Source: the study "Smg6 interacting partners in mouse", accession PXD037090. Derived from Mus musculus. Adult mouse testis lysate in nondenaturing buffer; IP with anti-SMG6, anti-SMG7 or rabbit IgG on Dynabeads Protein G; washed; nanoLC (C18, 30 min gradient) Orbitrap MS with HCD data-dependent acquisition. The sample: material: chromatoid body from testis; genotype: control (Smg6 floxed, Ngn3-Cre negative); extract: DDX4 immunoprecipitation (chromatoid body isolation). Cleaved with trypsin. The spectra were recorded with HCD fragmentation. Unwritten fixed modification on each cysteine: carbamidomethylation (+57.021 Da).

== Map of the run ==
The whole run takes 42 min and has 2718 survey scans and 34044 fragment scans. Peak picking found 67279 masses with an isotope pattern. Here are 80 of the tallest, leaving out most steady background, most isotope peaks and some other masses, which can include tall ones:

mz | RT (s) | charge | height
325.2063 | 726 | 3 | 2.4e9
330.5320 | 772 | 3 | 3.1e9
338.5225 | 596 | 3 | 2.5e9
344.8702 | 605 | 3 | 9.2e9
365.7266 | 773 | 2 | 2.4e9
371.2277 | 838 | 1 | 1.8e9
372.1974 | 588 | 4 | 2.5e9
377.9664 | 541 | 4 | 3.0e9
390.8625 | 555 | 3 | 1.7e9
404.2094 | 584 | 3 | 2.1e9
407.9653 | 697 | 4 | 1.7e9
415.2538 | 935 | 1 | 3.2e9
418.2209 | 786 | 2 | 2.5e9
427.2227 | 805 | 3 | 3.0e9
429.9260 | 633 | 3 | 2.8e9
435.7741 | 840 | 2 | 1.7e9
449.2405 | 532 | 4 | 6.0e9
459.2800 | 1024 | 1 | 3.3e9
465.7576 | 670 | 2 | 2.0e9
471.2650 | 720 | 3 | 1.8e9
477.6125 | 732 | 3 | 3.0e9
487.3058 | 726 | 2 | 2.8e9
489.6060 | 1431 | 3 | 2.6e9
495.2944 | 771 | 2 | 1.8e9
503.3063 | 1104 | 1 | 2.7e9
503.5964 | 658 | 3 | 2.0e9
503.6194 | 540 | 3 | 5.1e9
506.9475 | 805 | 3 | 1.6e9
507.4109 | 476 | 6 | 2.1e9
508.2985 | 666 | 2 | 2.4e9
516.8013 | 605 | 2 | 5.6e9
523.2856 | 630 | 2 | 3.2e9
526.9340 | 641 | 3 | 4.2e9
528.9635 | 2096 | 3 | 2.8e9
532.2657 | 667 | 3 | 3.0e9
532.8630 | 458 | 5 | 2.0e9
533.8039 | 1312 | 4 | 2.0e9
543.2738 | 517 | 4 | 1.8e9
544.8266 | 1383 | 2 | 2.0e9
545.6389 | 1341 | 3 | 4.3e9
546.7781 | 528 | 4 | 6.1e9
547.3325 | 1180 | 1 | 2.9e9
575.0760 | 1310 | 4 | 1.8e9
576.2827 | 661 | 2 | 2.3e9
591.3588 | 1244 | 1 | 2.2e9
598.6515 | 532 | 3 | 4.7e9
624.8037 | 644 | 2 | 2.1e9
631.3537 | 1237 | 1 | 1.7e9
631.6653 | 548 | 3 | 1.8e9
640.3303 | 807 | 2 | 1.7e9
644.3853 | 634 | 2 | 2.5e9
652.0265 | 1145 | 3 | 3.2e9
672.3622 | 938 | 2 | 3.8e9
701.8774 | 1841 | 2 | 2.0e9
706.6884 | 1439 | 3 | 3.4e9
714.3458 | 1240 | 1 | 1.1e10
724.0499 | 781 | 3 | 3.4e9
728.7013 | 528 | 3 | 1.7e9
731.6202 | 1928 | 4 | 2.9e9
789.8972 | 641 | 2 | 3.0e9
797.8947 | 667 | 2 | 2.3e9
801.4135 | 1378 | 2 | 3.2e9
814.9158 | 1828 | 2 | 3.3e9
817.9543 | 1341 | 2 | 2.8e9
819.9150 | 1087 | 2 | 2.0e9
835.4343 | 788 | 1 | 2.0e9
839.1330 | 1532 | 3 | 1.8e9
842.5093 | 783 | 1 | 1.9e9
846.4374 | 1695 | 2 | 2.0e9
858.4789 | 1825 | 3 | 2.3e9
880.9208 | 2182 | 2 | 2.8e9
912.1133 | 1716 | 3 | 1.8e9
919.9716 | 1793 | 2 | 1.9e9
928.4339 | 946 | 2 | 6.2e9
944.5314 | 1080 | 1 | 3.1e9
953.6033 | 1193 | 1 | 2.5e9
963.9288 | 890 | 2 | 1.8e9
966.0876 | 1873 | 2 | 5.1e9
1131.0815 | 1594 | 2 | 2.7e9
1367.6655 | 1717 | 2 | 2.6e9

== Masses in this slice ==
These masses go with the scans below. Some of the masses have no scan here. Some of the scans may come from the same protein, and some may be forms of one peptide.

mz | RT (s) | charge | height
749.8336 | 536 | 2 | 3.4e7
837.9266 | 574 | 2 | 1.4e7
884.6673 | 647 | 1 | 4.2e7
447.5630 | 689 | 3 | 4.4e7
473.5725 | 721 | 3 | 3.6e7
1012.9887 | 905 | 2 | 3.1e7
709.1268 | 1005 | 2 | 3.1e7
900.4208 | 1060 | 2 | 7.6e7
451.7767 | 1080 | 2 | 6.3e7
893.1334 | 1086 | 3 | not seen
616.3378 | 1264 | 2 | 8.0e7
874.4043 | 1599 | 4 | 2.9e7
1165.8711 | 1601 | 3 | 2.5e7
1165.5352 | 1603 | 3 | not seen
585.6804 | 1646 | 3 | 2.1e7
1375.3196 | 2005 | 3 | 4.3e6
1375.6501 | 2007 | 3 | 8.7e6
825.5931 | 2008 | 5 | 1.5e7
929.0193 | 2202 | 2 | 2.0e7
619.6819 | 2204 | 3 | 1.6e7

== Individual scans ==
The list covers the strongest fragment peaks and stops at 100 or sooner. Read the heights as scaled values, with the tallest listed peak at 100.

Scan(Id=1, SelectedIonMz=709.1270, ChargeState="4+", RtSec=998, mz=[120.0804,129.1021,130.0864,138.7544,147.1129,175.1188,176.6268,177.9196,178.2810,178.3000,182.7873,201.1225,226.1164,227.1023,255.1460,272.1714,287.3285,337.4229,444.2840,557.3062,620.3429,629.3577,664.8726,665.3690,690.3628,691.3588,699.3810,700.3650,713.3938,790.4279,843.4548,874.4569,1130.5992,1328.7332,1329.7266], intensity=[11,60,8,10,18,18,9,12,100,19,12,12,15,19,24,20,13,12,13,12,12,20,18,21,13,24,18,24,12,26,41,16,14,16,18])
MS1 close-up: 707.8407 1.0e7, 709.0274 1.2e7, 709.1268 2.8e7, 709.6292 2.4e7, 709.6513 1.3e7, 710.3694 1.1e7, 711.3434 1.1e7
Candidates, best first:
- RLCHLLVHVEAPPGPSPEPSSQPLSK at M+1: probable, 90%
Identified fragments:
y1 +K: 147.1129
y4 +PLS: 444.2840
y8: 843.4548
b10(2+): 629.3577
b11 +A: 1328.7332
b11(2+): 664.8726
b12(2+) +P: 713.3938
b14(2+) +PG: 790.4279
y1-H2O: 129.1021
y1-NH3: 130.0864
b10-H2O(2+): 620.3429
b11(2+) iso1: 665.3690
b11 iso1: 1329.7266

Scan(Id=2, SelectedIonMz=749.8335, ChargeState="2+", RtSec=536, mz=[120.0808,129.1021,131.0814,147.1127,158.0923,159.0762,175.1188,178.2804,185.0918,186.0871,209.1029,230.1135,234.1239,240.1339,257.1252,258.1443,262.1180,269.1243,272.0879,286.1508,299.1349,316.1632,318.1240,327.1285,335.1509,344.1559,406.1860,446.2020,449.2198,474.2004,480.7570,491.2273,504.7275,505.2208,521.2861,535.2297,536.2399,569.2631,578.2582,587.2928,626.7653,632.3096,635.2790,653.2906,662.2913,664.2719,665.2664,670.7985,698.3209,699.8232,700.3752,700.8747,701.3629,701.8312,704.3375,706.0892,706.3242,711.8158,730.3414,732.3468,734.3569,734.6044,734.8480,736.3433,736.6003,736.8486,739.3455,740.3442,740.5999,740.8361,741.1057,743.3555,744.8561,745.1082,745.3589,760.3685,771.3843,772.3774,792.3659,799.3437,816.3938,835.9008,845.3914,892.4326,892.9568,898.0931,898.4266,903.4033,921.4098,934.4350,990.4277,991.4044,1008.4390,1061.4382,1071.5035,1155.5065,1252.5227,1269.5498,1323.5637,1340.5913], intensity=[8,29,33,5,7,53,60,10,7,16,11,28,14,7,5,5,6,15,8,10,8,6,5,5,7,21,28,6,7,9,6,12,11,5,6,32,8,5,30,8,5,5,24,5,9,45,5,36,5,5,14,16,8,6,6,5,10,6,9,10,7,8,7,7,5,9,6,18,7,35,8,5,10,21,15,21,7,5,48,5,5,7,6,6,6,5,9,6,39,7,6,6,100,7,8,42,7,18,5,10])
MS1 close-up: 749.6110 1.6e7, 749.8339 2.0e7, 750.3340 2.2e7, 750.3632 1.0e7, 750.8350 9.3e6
Candidates, best first:
- SAANFSEKEEACR: confident, 99%
Identified fragments:
y1 +R: 175.1188
y2 +C: 335.1509
y3 +A: 406.1860
y4 +E: 535.2297
y5 +E: 664.2719
y6 +K: 792.3659
y7 +E: 921.4098
y8 +S: 1008.4390
y8(2+): 504.7275
y9 +F: 1155.5065
y10 +N: 1269.5498
y10(2+): 635.2790
y11 +A: 1340.5913
y11(2+): 670.7985
y12(2+) +A: 706.3242
b2 +SA: 159.0762
b3 +A: 230.1135
b4 +N: 344.1559
b5 +F: 491.2273
b6 +S: 578.2582
y1-NH3: 158.0923
y2-NH3: 318.1240
y7-H2O: 903.4033
y8-H2O: 990.4277
y10-NH3: 1252.5227
y10-NH3(2+): 626.7653
y11-NH3: 1323.5637
y11-NH3(2+): 662.2913
b4-NH3: 327.1285
b5-NH3: 474.2004
a2: 131.0814
a4: 316.1632
internal-AN: 186.0871
internal-NF-CO: 234.1239
internal-EK-H2O: 240.1339
internal-AAN: 257.1252
internal-EK: 258.1443
internal-NF: 262.1180
imm(F): 120.0808

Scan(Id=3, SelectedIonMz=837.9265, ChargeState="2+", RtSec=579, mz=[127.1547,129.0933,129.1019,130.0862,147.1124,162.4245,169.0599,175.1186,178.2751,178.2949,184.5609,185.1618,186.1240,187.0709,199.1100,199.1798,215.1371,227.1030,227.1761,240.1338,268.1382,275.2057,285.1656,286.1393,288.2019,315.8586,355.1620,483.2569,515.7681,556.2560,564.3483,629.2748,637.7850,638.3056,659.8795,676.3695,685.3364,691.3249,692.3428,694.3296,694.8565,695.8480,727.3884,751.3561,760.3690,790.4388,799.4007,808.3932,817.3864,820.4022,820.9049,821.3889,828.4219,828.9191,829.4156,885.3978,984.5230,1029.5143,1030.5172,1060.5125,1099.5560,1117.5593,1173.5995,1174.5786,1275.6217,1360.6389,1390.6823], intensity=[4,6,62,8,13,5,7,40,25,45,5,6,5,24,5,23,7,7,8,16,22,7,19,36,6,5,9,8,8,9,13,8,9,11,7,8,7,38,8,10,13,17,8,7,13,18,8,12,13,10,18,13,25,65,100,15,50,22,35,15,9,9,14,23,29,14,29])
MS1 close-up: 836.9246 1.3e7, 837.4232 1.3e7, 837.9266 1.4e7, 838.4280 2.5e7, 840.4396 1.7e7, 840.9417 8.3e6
Candidates, best first:
- QRPGHDGHPEYLIR: confident, 99%
Identified fragments:
y1 +R: 175.1186
y2 +I: 288.2019
y4 +YL: 564.3483
y6 +PE: 790.4388
y8 +GH: 984.5230
y9 +D: 1099.5560
y12 +PGH: 1390.6823
y12(2+): 695.8480
b2 +QR: 285.1656
b6: 691.3249
b8 +GH: 885.3978
b10(2+) +PE: 556.2560
b11(2+) +Y: 637.7850
b12(2+) +L: 694.3296
y5-NH3: 676.3695
y11-H2O: 1275.6217
b2-NH3: 268.1382
b11-NH3(2+): 629.2748
prec-H2O(2+): 828.9191
prec-NH3(2+): 829.4156
internal-LI-CO: 199.1798
internal-PE: 227.1030
internal-LI: 227.1761

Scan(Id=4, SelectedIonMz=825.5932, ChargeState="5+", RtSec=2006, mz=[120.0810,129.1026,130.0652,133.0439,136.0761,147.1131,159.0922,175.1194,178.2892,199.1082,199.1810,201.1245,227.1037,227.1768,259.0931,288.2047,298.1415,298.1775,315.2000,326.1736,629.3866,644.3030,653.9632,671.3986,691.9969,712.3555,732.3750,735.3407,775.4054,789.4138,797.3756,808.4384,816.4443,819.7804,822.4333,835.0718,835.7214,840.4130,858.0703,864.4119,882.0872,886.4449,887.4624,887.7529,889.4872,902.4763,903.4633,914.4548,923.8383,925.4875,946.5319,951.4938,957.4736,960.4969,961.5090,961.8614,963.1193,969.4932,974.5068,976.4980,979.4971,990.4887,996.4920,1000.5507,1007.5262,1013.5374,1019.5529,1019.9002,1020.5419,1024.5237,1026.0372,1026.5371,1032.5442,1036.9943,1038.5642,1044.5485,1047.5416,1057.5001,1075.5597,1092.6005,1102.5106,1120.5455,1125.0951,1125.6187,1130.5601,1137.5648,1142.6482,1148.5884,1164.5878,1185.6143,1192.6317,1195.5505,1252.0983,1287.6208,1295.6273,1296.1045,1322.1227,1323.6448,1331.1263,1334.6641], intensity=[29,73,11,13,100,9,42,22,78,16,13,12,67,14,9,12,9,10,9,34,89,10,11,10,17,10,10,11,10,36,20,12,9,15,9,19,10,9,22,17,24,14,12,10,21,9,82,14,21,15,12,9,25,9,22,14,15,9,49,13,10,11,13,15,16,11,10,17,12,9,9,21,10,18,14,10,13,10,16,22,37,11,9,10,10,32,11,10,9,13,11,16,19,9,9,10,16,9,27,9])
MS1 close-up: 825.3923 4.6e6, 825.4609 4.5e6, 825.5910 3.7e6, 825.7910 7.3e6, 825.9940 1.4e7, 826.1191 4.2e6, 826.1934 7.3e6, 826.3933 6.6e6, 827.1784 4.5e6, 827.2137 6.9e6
Candidates, best first:
- CSEEGKVSSEEEKTEHLLMWLSAPEVYANCPMLLR at M+1: probable, 90%
Identified fragments:
y1 +R: 175.1194
y2 +L: 288.2047
y5 +PML: 629.3866
y5(2+): 315.2000
y6 +C: 789.4138
y7 +N: 903.4633
y8 +A: 974.5068
y9 +Y: 1137.5648
y16(2+): 960.4969
b17(3+): 653.9632
b18(2+) +L: 1036.9943
b19(2+) +M: 1102.5106
b19(3+): 735.3407
b20(2+) +W: 1195.5505
b20(3+): 797.3756
b21(2+) +L: 1252.0983
b21(3+): 835.0718
b22(2+) +S: 1295.6273
b23(2+) +A: 1331.1263
b23(3+): 887.7529
b25(3+) +PE: 963.1193
y7-NH3: 886.4449
y8-NH3: 957.4736
y9-NH3: 1120.5455
y16-H2O(2+): 951.4938
b23-H2O(2+): 1322.1227
a1: 133.0439
internal-APE: 298.1415
internal-PEV: 326.1736
imm(Y): 136.0761
imm(W): 159.0922

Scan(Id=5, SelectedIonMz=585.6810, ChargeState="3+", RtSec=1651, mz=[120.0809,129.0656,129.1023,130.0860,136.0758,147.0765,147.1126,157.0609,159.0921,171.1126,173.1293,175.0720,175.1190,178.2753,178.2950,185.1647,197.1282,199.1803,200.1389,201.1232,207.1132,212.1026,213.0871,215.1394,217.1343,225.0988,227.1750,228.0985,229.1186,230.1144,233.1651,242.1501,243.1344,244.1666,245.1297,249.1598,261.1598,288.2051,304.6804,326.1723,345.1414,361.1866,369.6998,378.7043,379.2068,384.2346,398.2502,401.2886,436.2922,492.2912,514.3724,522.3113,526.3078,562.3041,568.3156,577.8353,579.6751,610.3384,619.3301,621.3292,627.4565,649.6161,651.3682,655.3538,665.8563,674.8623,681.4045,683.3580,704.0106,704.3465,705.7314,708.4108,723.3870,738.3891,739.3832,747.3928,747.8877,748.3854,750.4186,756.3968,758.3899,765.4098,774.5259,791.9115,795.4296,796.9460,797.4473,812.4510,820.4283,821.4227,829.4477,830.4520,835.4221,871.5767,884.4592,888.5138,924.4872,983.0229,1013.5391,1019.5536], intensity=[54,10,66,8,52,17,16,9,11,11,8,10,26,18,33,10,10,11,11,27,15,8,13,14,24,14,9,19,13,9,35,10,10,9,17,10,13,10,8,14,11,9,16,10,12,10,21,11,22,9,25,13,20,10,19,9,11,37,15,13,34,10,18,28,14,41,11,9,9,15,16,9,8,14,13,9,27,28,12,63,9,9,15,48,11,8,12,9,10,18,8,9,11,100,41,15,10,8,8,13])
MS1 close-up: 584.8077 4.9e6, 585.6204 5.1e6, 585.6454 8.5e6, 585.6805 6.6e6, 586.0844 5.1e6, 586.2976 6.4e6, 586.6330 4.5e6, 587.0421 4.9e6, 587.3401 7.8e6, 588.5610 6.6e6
Candidates, best first:
- RLQQETQPFLLLLR: confident, 99%
Identified fragments:
y1 +R: 175.1190
y2 +L: 288.2051
y3 +L: 401.2886
y4 +L: 514.3724
y5 +L: 627.4565
y6 +F: 774.5259
y7 +P: 871.5767
y7(2+): 436.2922
b3 +RLQ: 398.2502
b4 +Q: 526.3078
b5 +E: 655.3538
b6 +T: 756.3968
b6(2+): 378.7043
b7 +Q: 884.4592
b10(2+) +PFL: 621.3292
b6-H2O: 738.3891
b6-H2O(2+): 369.6998
prec-H2O(3+): 579.6751
imm(F): 120.0809

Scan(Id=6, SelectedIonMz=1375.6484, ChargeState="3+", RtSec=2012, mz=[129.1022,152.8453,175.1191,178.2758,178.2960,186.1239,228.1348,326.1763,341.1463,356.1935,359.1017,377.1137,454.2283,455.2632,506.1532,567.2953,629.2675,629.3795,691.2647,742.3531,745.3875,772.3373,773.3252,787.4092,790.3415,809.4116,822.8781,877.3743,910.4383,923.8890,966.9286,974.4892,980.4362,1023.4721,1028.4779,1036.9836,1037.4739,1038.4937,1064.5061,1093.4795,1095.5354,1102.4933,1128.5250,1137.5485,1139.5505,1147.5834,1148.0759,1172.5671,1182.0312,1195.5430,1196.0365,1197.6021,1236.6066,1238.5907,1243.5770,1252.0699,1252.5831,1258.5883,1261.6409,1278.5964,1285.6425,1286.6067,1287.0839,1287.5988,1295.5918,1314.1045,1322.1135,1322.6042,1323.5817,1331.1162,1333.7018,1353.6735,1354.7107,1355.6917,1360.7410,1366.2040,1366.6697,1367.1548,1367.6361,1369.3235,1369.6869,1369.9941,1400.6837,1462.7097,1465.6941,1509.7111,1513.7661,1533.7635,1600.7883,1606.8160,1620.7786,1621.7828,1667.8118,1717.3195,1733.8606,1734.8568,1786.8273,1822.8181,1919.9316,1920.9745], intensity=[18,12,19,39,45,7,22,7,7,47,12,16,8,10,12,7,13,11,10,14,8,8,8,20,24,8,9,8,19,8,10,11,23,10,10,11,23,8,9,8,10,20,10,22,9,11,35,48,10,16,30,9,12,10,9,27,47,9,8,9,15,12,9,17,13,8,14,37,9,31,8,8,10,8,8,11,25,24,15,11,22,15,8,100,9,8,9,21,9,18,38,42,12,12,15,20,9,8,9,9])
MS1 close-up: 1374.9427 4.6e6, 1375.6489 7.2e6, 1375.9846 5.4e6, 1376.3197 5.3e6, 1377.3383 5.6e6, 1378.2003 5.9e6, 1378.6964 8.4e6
Candidates, best first:
- CSEEGKVSSEEEKTEHLLMWLSAPEVYANCPMLLR at M+2: confident, 99%
Identified fragments:
y1 +R: 175.1191
y5: 629.3795
y8 +ANC: 974.4892
y9 +Y: 1137.5485
y10 +V: 1236.6066
y12 +PE: 1462.7097
y13 +A: 1533.7635
y14 +S: 1620.7786
y15 +L: 1733.8606
y16 +W: 1919.9316
b3 +CSE: 377.1137
b4 +E: 506.1532
b6 +GK: 691.2647
b7 +V: 790.3415
b8 +S: 877.3743
b16(2+): 923.8890
b17(2+) +L: 980.4362
b18(2+) +L: 1036.9836
b19(2+) +M: 1102.4933
b20(2+) +W: 1195.5430
b21(2+) +L: 1252.0699
b22(2+) +S: 1295.5918
b23(2+) +A: 1331.1162
b3-H2O: 359.1017
b7-H2O: 772.3373
b7-NH3: 773.3252
b18-NH3(2+): 1028.4779
b19-H2O(2+): 1093.4795
b21-NH3(2+): 1243.5770
b22-H2O(2+): 1286.6067
b22-NH3(2+): 1287.0839
b23-H2O(2+): 1322.1135
b23-NH3(2+): 1322.6042
prec-NH3(3+): 1369.3235
b20(2+) iso1: 1196.0365
y14 iso1: 1621.7828
y15 iso1: 1734.8568

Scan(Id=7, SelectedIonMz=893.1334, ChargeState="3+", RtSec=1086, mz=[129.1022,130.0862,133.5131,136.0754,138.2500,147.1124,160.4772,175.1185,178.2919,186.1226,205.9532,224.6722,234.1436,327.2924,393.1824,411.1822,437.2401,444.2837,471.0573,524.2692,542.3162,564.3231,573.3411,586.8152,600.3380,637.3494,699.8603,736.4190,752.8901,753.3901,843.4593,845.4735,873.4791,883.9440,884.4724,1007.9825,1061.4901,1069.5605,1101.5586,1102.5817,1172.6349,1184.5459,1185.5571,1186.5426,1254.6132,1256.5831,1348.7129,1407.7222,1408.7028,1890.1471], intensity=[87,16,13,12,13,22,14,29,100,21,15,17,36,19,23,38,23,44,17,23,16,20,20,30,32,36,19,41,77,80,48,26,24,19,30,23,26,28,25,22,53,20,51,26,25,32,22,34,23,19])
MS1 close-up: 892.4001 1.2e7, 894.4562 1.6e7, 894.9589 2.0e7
Candidates, best first:
- LCHLLVHVEAPPGPSPEPSSQPLSK at M+1: confident, 99%
Identified fragments:
y1 +K: 147.1124
y2 +S: 234.1436
y4 +PL: 444.2837
y8: 843.4593
y10 +PE: 1069.5605
y14: 1407.7222
y15(2+) +P: 752.8901
b3 +LCH: 411.1822
b4 +L: 524.2692
b5 +L: 637.3494
b6 +V: 736.4190
b7 +H: 873.4791
b7(2+): 437.2401
b10 +VEA: 1172.6349
b10(2+): 586.8152
y1-H2O: 129.1022
y1-NH3: 130.0862
b12-H2O: 1348.7129
y15(2+) iso1: 753.3901

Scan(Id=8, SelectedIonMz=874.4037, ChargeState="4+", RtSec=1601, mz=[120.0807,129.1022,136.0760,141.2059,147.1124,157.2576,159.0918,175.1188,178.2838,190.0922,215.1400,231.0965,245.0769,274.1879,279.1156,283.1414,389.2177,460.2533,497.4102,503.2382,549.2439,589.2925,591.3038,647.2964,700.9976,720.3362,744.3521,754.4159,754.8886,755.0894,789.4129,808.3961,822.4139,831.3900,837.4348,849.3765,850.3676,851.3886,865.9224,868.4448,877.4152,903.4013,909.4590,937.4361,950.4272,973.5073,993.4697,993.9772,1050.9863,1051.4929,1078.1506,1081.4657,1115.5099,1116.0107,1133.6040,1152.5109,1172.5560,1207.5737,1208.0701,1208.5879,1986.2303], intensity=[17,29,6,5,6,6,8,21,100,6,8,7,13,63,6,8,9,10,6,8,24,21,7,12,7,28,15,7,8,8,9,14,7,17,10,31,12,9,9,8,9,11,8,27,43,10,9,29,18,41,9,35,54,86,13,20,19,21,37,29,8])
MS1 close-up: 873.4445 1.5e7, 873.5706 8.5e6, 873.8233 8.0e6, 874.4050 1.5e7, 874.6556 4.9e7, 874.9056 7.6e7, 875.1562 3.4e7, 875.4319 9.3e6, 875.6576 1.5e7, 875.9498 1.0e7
Candidates, best first:
- GPQHEPAGEVGSFPRDPGGLDELAMTEMEADVR: confident, 99%
Identified fragments:
y1 +R: 175.1188
y2 +V: 274.1879
y3 +D: 389.2177
y4 +A: 460.2533
y5 +E: 589.2925
y6 +M: 720.3362
y7 +E: 849.3765
y8 +T: 950.4272
y9 +M: 1081.4657
y10 +A: 1152.5109
b3 +GPQ: 283.1414
b5 +HE: 549.2439
b9: 903.4013
b13(2+): 647.2964
b16(2+) +PRD: 831.3900
b20(2+): 993.4697
b21(2+) +D: 1050.9863
b21(3+): 700.9976
b22(2+) +E: 1115.5099
b24(2+) +LA: 1207.5737
internal-TE: 231.0965
internal-DE: 245.0769
imm(F): 120.0807
b21(2+) iso1: 1051.4929
b22(2+) iso1: 1116.0107
b24(2+) iso1: 1208.0701

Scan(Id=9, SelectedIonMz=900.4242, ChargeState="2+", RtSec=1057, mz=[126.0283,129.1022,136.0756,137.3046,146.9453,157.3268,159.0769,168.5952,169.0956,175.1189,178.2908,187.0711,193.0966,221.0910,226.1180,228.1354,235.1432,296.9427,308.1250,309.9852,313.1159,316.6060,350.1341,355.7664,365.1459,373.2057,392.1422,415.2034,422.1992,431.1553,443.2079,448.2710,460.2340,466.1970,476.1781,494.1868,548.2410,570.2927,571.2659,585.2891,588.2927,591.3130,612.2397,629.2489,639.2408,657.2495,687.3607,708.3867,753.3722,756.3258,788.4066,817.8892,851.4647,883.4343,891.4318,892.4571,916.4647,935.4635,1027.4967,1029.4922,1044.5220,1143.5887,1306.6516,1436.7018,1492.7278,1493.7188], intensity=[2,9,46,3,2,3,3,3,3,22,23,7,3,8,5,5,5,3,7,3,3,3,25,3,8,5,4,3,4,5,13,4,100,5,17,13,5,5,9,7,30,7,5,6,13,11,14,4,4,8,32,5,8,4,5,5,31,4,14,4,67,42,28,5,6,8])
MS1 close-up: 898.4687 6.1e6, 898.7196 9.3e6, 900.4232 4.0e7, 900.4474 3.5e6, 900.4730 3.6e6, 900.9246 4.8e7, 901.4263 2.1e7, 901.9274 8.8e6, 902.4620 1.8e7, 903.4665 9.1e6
Candidates, best first:
- SGYGEYVQQTVQPGMR: confident, 99%
Identified fragments:
y1 +R: 175.1189
y4 +PGM: 460.2340
y5 +Q: 588.2927
y6 +V: 687.3607
y7 +T: 788.4066
y8 +Q: 916.4647
y9 +Q: 1044.5220
y10 +V: 1143.5887
y11 +Y: 1306.6516
y13 +GE: 1492.7278
b3 +SGY: 308.1250
b4 +G: 365.1459
b5 +E: 494.1868
b6 +Y: 657.2495
b7 +V: 756.3258
y4-NH3: 443.2079
y5-NH3: 571.2659
y9-NH3: 1027.4967
b5-H2O: 476.1781
b6-H2O: 639.2408
a5: 466.1970
prec-H2O(2+): 891.4318
internal-GE-CO: 159.0769
internal-GE: 187.0711
internal-GY-CO: 193.0966
internal-GY: 221.0910
internal-QP: 226.1180
internal-VQ: 228.1354
internal-YGE: 350.1341
imm(Y): 136.0756
y13 iso1: 1493.7188

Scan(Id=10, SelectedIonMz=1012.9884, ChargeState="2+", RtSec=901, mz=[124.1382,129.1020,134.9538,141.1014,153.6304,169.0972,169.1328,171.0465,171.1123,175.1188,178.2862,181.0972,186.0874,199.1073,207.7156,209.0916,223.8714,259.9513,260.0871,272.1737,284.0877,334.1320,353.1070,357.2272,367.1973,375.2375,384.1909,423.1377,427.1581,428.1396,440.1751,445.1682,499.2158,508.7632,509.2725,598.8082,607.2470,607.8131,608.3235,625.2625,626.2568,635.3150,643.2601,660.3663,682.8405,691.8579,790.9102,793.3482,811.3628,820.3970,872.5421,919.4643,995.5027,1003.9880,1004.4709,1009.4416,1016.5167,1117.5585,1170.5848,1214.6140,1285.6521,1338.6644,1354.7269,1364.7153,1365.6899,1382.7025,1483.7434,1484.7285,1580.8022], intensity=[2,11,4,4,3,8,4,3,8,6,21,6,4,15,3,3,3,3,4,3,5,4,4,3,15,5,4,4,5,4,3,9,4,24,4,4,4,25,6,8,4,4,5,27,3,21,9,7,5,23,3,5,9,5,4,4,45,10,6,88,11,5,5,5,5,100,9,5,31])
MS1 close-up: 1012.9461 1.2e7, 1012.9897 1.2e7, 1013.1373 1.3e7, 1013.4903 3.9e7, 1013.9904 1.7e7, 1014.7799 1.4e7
Candidates, best first:
- GQDGSPTPAPTPVCPSTSLR: confident, 99%
Identified fragments:
y1 +R: 175.1188
y3 +SL: 375.2375
y6 +PST: 660.3663
y7 +C: 820.3970
y8 +V: 919.4643
y9 +P: 1016.5167
y10 +T: 1117.5585
y11 +P: 1214.6140
y11(2+): 607.8131
y12 +A: 1285.6521
y13 +P: 1382.7025
y13(2+): 691.8579
y14 +T: 1483.7434
y15 +P: 1580.8022
y15(2+): 790.9102
b2 +GQ: 186.0874
b5 +DGS: 445.1682
b7 +PT: 643.2601
b9 +PA: 811.3628
b11 +PT: 1009.4416
y3-H2O: 357.2272
y11-H2O(2+): 598.8082
y13-H2O: 1364.7153
y13-NH3: 1365.6899
y13-H2O(2+): 682.8405
b3-NH3: 284.0877
b5-H2O: 427.1581
b5-NH3: 428.1396
b7-H2O: 625.2625
b9-H2O: 793.3482
prec-H2O(2+): 1003.9880
prec-NH3(2+): 1004.4709
internal-PA-CO: 141.1014
internal-PA: 169.0972
internal-PT-CO: 171.1123
internal-PT-H2O: 181.0972
internal-PT: 199.1073
internal-DGS: 260.0871
internal-PTPA: 367.1973

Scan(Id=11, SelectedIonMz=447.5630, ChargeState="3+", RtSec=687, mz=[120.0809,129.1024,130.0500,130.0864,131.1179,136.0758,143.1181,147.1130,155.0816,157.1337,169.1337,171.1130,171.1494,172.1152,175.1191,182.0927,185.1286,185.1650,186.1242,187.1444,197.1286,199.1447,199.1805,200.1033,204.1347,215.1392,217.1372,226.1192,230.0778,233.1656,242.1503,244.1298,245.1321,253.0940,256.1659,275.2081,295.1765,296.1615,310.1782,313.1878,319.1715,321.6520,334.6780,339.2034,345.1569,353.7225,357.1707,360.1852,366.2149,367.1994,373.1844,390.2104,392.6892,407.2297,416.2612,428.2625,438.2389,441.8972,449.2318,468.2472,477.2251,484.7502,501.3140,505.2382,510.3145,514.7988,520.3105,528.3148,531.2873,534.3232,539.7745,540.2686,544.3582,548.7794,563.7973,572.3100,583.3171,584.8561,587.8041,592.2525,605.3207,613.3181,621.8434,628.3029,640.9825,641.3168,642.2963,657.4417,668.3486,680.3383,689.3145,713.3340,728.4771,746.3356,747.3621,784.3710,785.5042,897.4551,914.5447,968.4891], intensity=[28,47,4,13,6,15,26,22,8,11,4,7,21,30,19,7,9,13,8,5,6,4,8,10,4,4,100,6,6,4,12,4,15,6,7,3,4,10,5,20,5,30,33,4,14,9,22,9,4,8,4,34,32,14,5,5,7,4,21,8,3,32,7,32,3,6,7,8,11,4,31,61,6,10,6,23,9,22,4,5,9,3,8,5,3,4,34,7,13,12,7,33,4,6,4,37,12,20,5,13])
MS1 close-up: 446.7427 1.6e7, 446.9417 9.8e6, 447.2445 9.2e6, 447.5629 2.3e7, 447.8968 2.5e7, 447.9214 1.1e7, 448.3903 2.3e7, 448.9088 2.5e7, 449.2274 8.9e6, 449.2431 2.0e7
Candidates, best first:
- MLQALAAHDAGSR: confident, 99%
Identified fragments:
y1 +R: 175.1191
y3 +GS: 319.1715
y4 +A: 390.2104
y5 +D: 505.2382
y6 +H: 642.2963
y6(2+): 321.6520
y7 +A: 713.3340
y7(2+): 357.1707
y8 +A: 784.3710
y8(2+): 392.6892
y9 +L: 897.4551
y9(2+): 449.2318
y10 +A: 968.4891
y10(2+): 484.7502
y11(2+) +Q: 548.7794
y12(2+) +L: 605.3207
b2 +ML: 245.1321
b11(2+): 540.2686
y11-H2O(2+): 539.7745
a2: 217.1372
internal-AL-CO: 157.1337
internal-AL: 185.1286
internal-QA: 200.1033
internal-LQ: 242.1503
internal-HD: 253.0940
internal-ALA: 256.1659
internal-LQA: 313.1878

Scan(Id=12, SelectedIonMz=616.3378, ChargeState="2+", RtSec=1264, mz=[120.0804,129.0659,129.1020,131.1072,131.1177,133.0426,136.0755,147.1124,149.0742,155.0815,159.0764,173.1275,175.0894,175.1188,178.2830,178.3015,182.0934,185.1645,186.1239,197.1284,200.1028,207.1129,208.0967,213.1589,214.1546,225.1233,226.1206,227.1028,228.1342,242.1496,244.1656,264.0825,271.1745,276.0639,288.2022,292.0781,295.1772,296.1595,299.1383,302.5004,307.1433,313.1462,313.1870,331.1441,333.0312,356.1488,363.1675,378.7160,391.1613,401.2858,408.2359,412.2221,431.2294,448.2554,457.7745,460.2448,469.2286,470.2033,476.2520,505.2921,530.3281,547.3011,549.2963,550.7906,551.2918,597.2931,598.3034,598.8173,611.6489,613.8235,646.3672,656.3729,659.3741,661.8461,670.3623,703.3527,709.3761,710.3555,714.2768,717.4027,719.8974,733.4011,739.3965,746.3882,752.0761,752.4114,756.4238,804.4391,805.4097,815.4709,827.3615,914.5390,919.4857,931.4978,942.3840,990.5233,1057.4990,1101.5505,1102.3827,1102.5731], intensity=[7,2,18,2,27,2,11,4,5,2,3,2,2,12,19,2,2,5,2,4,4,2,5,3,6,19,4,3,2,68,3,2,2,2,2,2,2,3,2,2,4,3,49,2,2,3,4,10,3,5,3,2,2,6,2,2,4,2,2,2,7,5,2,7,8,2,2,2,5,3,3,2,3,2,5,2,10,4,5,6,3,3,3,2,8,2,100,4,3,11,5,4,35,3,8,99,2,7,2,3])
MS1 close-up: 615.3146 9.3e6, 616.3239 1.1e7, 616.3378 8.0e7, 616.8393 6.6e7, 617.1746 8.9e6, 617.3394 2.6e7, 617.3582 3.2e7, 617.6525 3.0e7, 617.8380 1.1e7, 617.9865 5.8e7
Candidates, best first:
- LQAYPEELLR: confident, 99%
Identified fragments:
y1 +R: 175.1188
y2 +L: 288.2022
y3 +L: 401.2858
y4 +E: 530.3281
y5 +E: 659.3741
y6 +P: 756.4238
y6(2+): 378.7160
y7 +Y: 919.4857
y7(2+): 460.2448
y8 +A: 990.5233
b2 +LQ: 242.1496
b3 +A: 313.1870
b4 +Y: 476.2520
y2-NH3: 271.1745
y6-NH3: 739.3965
y9-NH3: 1101.5505
y9-H2O(2+): 550.7906
b2-NH3: 225.1233
b3-H2O: 295.1772
b3-NH3: 296.1595
a2: 214.1546
a4: 448.2554
internal-QA: 200.1028
internal-PE: 227.1028
internal-QAY: 363.1675
internal-PEEL: 469.2286
imm(Y): 136.0755
y9-H2O(2+) iso1: 551.2918

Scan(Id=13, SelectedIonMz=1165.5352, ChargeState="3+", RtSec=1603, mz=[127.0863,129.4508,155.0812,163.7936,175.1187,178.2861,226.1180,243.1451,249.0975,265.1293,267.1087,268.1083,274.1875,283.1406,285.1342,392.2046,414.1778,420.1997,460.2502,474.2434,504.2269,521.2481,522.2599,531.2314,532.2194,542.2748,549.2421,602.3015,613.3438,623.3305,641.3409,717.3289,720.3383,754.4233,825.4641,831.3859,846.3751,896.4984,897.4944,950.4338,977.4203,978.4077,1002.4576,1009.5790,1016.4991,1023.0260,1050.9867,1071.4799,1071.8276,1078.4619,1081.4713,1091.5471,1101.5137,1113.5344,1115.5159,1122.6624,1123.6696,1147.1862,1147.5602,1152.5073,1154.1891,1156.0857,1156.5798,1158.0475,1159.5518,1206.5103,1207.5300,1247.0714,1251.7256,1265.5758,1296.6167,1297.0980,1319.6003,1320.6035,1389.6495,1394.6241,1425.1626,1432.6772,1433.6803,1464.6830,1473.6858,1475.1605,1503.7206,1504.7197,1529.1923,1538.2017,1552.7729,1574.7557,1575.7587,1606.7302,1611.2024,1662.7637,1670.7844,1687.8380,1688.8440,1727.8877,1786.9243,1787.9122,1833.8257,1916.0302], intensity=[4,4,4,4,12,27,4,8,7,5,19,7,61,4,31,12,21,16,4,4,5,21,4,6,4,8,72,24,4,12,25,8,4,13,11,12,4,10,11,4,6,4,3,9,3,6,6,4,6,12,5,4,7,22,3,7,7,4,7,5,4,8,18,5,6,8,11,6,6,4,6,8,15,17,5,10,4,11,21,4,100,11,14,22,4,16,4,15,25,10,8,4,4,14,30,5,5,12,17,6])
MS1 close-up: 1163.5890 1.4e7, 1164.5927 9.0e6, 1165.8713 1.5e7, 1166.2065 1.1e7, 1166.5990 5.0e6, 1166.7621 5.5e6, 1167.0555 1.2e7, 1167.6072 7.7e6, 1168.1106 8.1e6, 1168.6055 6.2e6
The same neutral mass as scan 8, in a different charge state and at about the same time. The peaks in common include scan 8's b22(2+), y1, y2, y4, y6, y8, y9 and y10.
Candidates, best first:
- GPQHEPAGEVGSFPRDPGGLDELAMTEMEADVR: confident, 99%
Identified fragments:
y1 +R: 175.1187
y2 +V: 274.1875
y4 +AD: 460.2502
y6 +ME: 720.3383
y8 +TE: 950.4338
y9 +M: 1081.4713
y10 +A: 1152.5073
y11 +L: 1265.5758
y12 +E: 1394.6241
y17: 1833.8257
y20(2+) +PRD: 1101.5137
y23(2+) +GSF: 1247.0714
y24(2+) +V: 1296.6167
y26(2+) +GE: 1389.6495
y27(2+) +A: 1425.1626
y28(2+) +P: 1473.6858
y29(2+) +E: 1538.2017
y30(2+) +H: 1606.7302
y31(2+) +Q: 1670.7844
b2 +GP: 155.0812
b3 +Q: 283.1406
b4 +H: 420.1997
b5 +E: 549.2421
b7 +PA: 717.3289
b10 +GEV: 1002.4576
b16(2+): 831.3859
b21(2+): 1050.9867
b22(2+) +E: 1115.5159
b31(2+): 1611.2024
y15-NH3: 1662.7637
y28-H2O(2+): 1464.6830
y29-H2O(2+): 1529.1923
b3-H2O: 265.1293
b5-H2O: 531.2314
b5-NH3: 532.2194
b11-H2O(2+): 521.2481
a2: 127.0863
a4: 392.2046
prec-H2O(3+): 1159.5518
internal-PQ: 226.1180
internal-HE-H2O: 249.0975
internal-HE: 267.1087

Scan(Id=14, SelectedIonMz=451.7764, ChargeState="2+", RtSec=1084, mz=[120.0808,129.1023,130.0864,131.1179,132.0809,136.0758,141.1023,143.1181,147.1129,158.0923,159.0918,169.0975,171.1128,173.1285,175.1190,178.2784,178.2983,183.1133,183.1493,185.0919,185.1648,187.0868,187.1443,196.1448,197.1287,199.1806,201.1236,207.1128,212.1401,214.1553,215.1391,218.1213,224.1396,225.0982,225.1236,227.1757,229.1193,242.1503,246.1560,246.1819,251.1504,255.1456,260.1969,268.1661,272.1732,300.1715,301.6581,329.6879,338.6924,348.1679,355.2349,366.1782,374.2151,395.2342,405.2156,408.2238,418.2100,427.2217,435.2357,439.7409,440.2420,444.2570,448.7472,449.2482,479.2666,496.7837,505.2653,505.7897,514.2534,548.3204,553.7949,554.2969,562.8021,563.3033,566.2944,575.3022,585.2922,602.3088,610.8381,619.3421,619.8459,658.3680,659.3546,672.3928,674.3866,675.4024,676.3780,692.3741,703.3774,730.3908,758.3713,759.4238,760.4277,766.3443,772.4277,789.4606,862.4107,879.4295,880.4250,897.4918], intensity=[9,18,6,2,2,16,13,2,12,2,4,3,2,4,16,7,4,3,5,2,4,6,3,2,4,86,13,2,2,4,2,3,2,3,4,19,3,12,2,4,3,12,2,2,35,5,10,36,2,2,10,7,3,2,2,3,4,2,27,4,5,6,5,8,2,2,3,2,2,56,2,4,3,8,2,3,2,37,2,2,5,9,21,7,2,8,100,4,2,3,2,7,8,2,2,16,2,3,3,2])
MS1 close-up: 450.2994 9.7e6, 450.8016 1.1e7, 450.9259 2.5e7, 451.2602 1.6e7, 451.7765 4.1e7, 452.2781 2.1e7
Candidates, best first:
- LLQLYPR: confident, 99%
Identified fragments:
y1 +R: 175.1190
y2 +P: 272.1732
y3 +Y: 435.2357
y4 +L: 548.3204
y5 +Q: 676.3780
y5(2+): 338.6924
y6 +L: 789.4606
y6(2+): 395.2342
b2 +LL: 227.1757
b3 +Q: 355.2349
y1-NH3: 158.0923
y2-NH3: 255.1456
y3-NH3: 418.2100
y5-NH3: 659.3546
a2: 199.1806
internal-LQ-CO: 214.1553
internal-LQ: 242.1503
internal-QLY: 405.2156
imm(Y): 136.0758

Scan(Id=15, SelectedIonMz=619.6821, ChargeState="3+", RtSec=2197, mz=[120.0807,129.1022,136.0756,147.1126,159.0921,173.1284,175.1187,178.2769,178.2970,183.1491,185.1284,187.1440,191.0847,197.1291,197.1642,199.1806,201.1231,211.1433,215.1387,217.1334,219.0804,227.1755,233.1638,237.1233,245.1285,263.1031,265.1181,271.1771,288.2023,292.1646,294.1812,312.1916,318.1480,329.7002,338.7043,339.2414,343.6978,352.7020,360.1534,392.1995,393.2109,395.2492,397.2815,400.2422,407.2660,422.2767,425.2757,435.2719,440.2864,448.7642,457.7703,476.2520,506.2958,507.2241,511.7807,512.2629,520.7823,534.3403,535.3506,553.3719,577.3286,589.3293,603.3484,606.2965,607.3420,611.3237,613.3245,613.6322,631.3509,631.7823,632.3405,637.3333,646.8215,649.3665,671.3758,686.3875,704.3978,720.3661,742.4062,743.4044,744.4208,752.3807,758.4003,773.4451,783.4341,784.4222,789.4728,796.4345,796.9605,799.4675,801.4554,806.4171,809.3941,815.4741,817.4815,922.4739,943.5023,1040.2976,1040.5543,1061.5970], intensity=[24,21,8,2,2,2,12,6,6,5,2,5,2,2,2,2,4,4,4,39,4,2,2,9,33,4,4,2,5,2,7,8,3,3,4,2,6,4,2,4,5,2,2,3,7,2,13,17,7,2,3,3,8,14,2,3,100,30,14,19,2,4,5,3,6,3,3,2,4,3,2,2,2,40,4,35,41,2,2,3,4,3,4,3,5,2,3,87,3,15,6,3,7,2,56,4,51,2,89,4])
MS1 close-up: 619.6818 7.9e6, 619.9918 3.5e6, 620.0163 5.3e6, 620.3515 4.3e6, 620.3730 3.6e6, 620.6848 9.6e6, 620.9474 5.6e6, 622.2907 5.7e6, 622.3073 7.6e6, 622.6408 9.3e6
Candidates, best first:
- TYKPITIPFFDVFLR: confident, 99%
Identified fragments:
y1 +R: 175.1187
y2 +L: 288.2023
y3 +F: 435.2719
y4 +V: 534.3403
y5 +D: 649.3665
y6 +F: 796.4345
y7 +F: 943.5023
y8 +P: 1040.5543
y8(2+): 520.7823
y9(2+) +I: 577.3286
y13(2+): 796.9605
b2 +TY: 265.1181
b3 +K: 393.2109
b5 +PI: 603.3484
b6 +T: 704.3978
b6(2+): 352.7020
b7 +I: 817.4815
b8(2+) +P: 457.7703
b9 +F: 1061.5970
y2-NH3: 271.1771
y5-H2O: 631.3509
y5-NH3: 632.3405
y8-H2O(2+): 511.7807
y8-NH3(2+): 512.2629
b6-H2O: 686.3875
b6-H2O(2+): 343.6978
b7-H2O: 799.4675
b7-H2O(2+): 400.2422
b8-H2O(2+): 448.7642
a2: 237.1233
internal-PI-CO: 183.1491
internal-IT-CO: 187.1440
internal-IT-H2O: 197.1291
internal-PI: 211.1433
internal-IT: 215.1387
internal-PF-CO: 217.1334
internal-PF: 245.1285
internal-FD: 263.1031
internal-YK: 292.1646
internal-PIT-H2O: 294.1812
internal-PIT: 312.1916
internal-KPI: 339.2414
internal-PFF: 392.1995
internal-PITI: 425.2757
internal-KPIT: 440.2864
internal-PFFD: 507.2241
imm(F): 120.0807
imm(Y): 136.0756

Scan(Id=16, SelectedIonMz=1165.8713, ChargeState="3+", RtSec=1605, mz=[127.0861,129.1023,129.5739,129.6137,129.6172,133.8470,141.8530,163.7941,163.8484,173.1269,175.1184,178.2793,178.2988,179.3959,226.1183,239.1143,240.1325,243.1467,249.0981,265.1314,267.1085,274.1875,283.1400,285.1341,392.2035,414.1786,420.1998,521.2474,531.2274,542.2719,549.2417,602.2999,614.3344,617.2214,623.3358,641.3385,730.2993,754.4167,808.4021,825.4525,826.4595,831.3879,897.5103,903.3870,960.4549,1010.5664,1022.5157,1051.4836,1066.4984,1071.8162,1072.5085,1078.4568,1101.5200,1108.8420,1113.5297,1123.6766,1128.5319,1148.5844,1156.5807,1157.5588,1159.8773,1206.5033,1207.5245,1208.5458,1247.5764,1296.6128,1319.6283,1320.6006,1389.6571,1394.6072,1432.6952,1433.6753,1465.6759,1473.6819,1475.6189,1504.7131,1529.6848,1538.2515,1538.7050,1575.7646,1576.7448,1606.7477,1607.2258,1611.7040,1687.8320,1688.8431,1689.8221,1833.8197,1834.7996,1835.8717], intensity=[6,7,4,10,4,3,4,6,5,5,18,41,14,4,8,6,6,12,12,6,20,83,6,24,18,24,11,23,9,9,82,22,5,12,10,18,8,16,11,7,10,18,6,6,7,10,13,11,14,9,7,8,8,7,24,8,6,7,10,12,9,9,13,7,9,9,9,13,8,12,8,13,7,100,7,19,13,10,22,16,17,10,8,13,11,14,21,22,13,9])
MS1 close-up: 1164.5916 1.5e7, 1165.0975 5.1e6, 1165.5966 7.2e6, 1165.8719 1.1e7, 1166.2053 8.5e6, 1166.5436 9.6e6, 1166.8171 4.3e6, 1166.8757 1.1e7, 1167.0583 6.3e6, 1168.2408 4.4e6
Candidates, best first:
- GPQHEPAGEVGSFPRDPGGLDELAMTEMEADVR at M+1: probable, 90%
Identified fragments:
y1 +R: 175.1184
y2 +V: 274.1875
y12: 1394.6072
y17: 1833.8197
y20(2+) +PRD: 1101.5200
y24(2+): 1296.6128
y26(2+) +GE: 1389.6571
y28(2+) +PA: 1473.6819
y30(2+) +HE: 1606.7477
b3 +GPQ: 283.1400
b4 +H: 420.1998
b5 +E: 549.2417
b9: 903.3870
b16(2+): 831.3879
y11-H2O: 1247.5764
b3-H2O: 265.1314
b5-H2O: 531.2274
b11-H2O(2+): 521.2474
b15-NH3: 1529.6848
a2: 127.0861
a4: 392.2035
prec-NH3(3+): 1159.8773
internal-PAG: 226.1183

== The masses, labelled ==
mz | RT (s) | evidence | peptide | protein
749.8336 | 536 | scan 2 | SAANFSEKEEACR | Cul9
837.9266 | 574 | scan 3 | QRPGHDGHPEYLIR | Cul9
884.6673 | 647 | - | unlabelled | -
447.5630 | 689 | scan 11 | MLQALAAHDAGSR | Cul9
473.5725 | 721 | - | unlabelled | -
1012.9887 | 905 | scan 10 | GQDGSPTPAPTPVCPSTSLR | Cul9
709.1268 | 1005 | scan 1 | RLCHLLVHVEAPPGPSPEPSSQPLSK at M+1 | Cul9
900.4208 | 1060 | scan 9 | SGYGEYVQQTVQPGMR | Cul9
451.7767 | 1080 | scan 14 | LLQLYPR | Cul9
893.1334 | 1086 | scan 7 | LCHLLVHVEAPPGPSPEPSSQPLSK at M+1 | Cul9
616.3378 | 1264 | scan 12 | LQAYPEELLR | Cul9
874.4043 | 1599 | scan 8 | GPQHEPAGEVGSFPRDPGGLDELAMTEMEADVR | Cul9
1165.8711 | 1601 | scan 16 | GPQHEPAGEVGSFPRDPGGLDELAMTEMEADVR at M+1 | Cul9
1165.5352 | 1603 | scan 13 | GPQHEPAGEVGSFPRDPGGLDELAMTEMEADVR | Cul9
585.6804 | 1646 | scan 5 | RLQQETQPFLLLLR | Cul9
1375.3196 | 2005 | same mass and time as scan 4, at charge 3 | CSEEGKVSSEEEKTEHLLMWLSAPEVYANCPMLLR at M+1 | Cul9
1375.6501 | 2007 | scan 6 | CSEEGKVSSEEEKTEHLLMWLSAPEVYANCPMLLR at M+2 | Cul9
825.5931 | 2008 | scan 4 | CSEEGKVSSEEEKTEHLLMWLSAPEVYANCPMLLR at M+1 | Cul9
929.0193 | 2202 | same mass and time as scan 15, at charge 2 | TYKPITIPFFDVFLR | Cul9
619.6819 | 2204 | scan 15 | TYKPITIPFFDVFLR | Cul9

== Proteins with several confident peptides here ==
- Scans 1, 2, 3, 4, 5, 6, 7, 8, 9, 10, 11, 12, 13, 14, 15 and 16: 13 peptides of Cullin-9 (Cul9, Q80TT8). These scans cover residues 18-41, 47-81, 88-120, 189-201, 374-389, 603-615, 989-1002, 1142-1156, 1338-1344, 1426-1451 and 1455-1474 of its 2530 residues.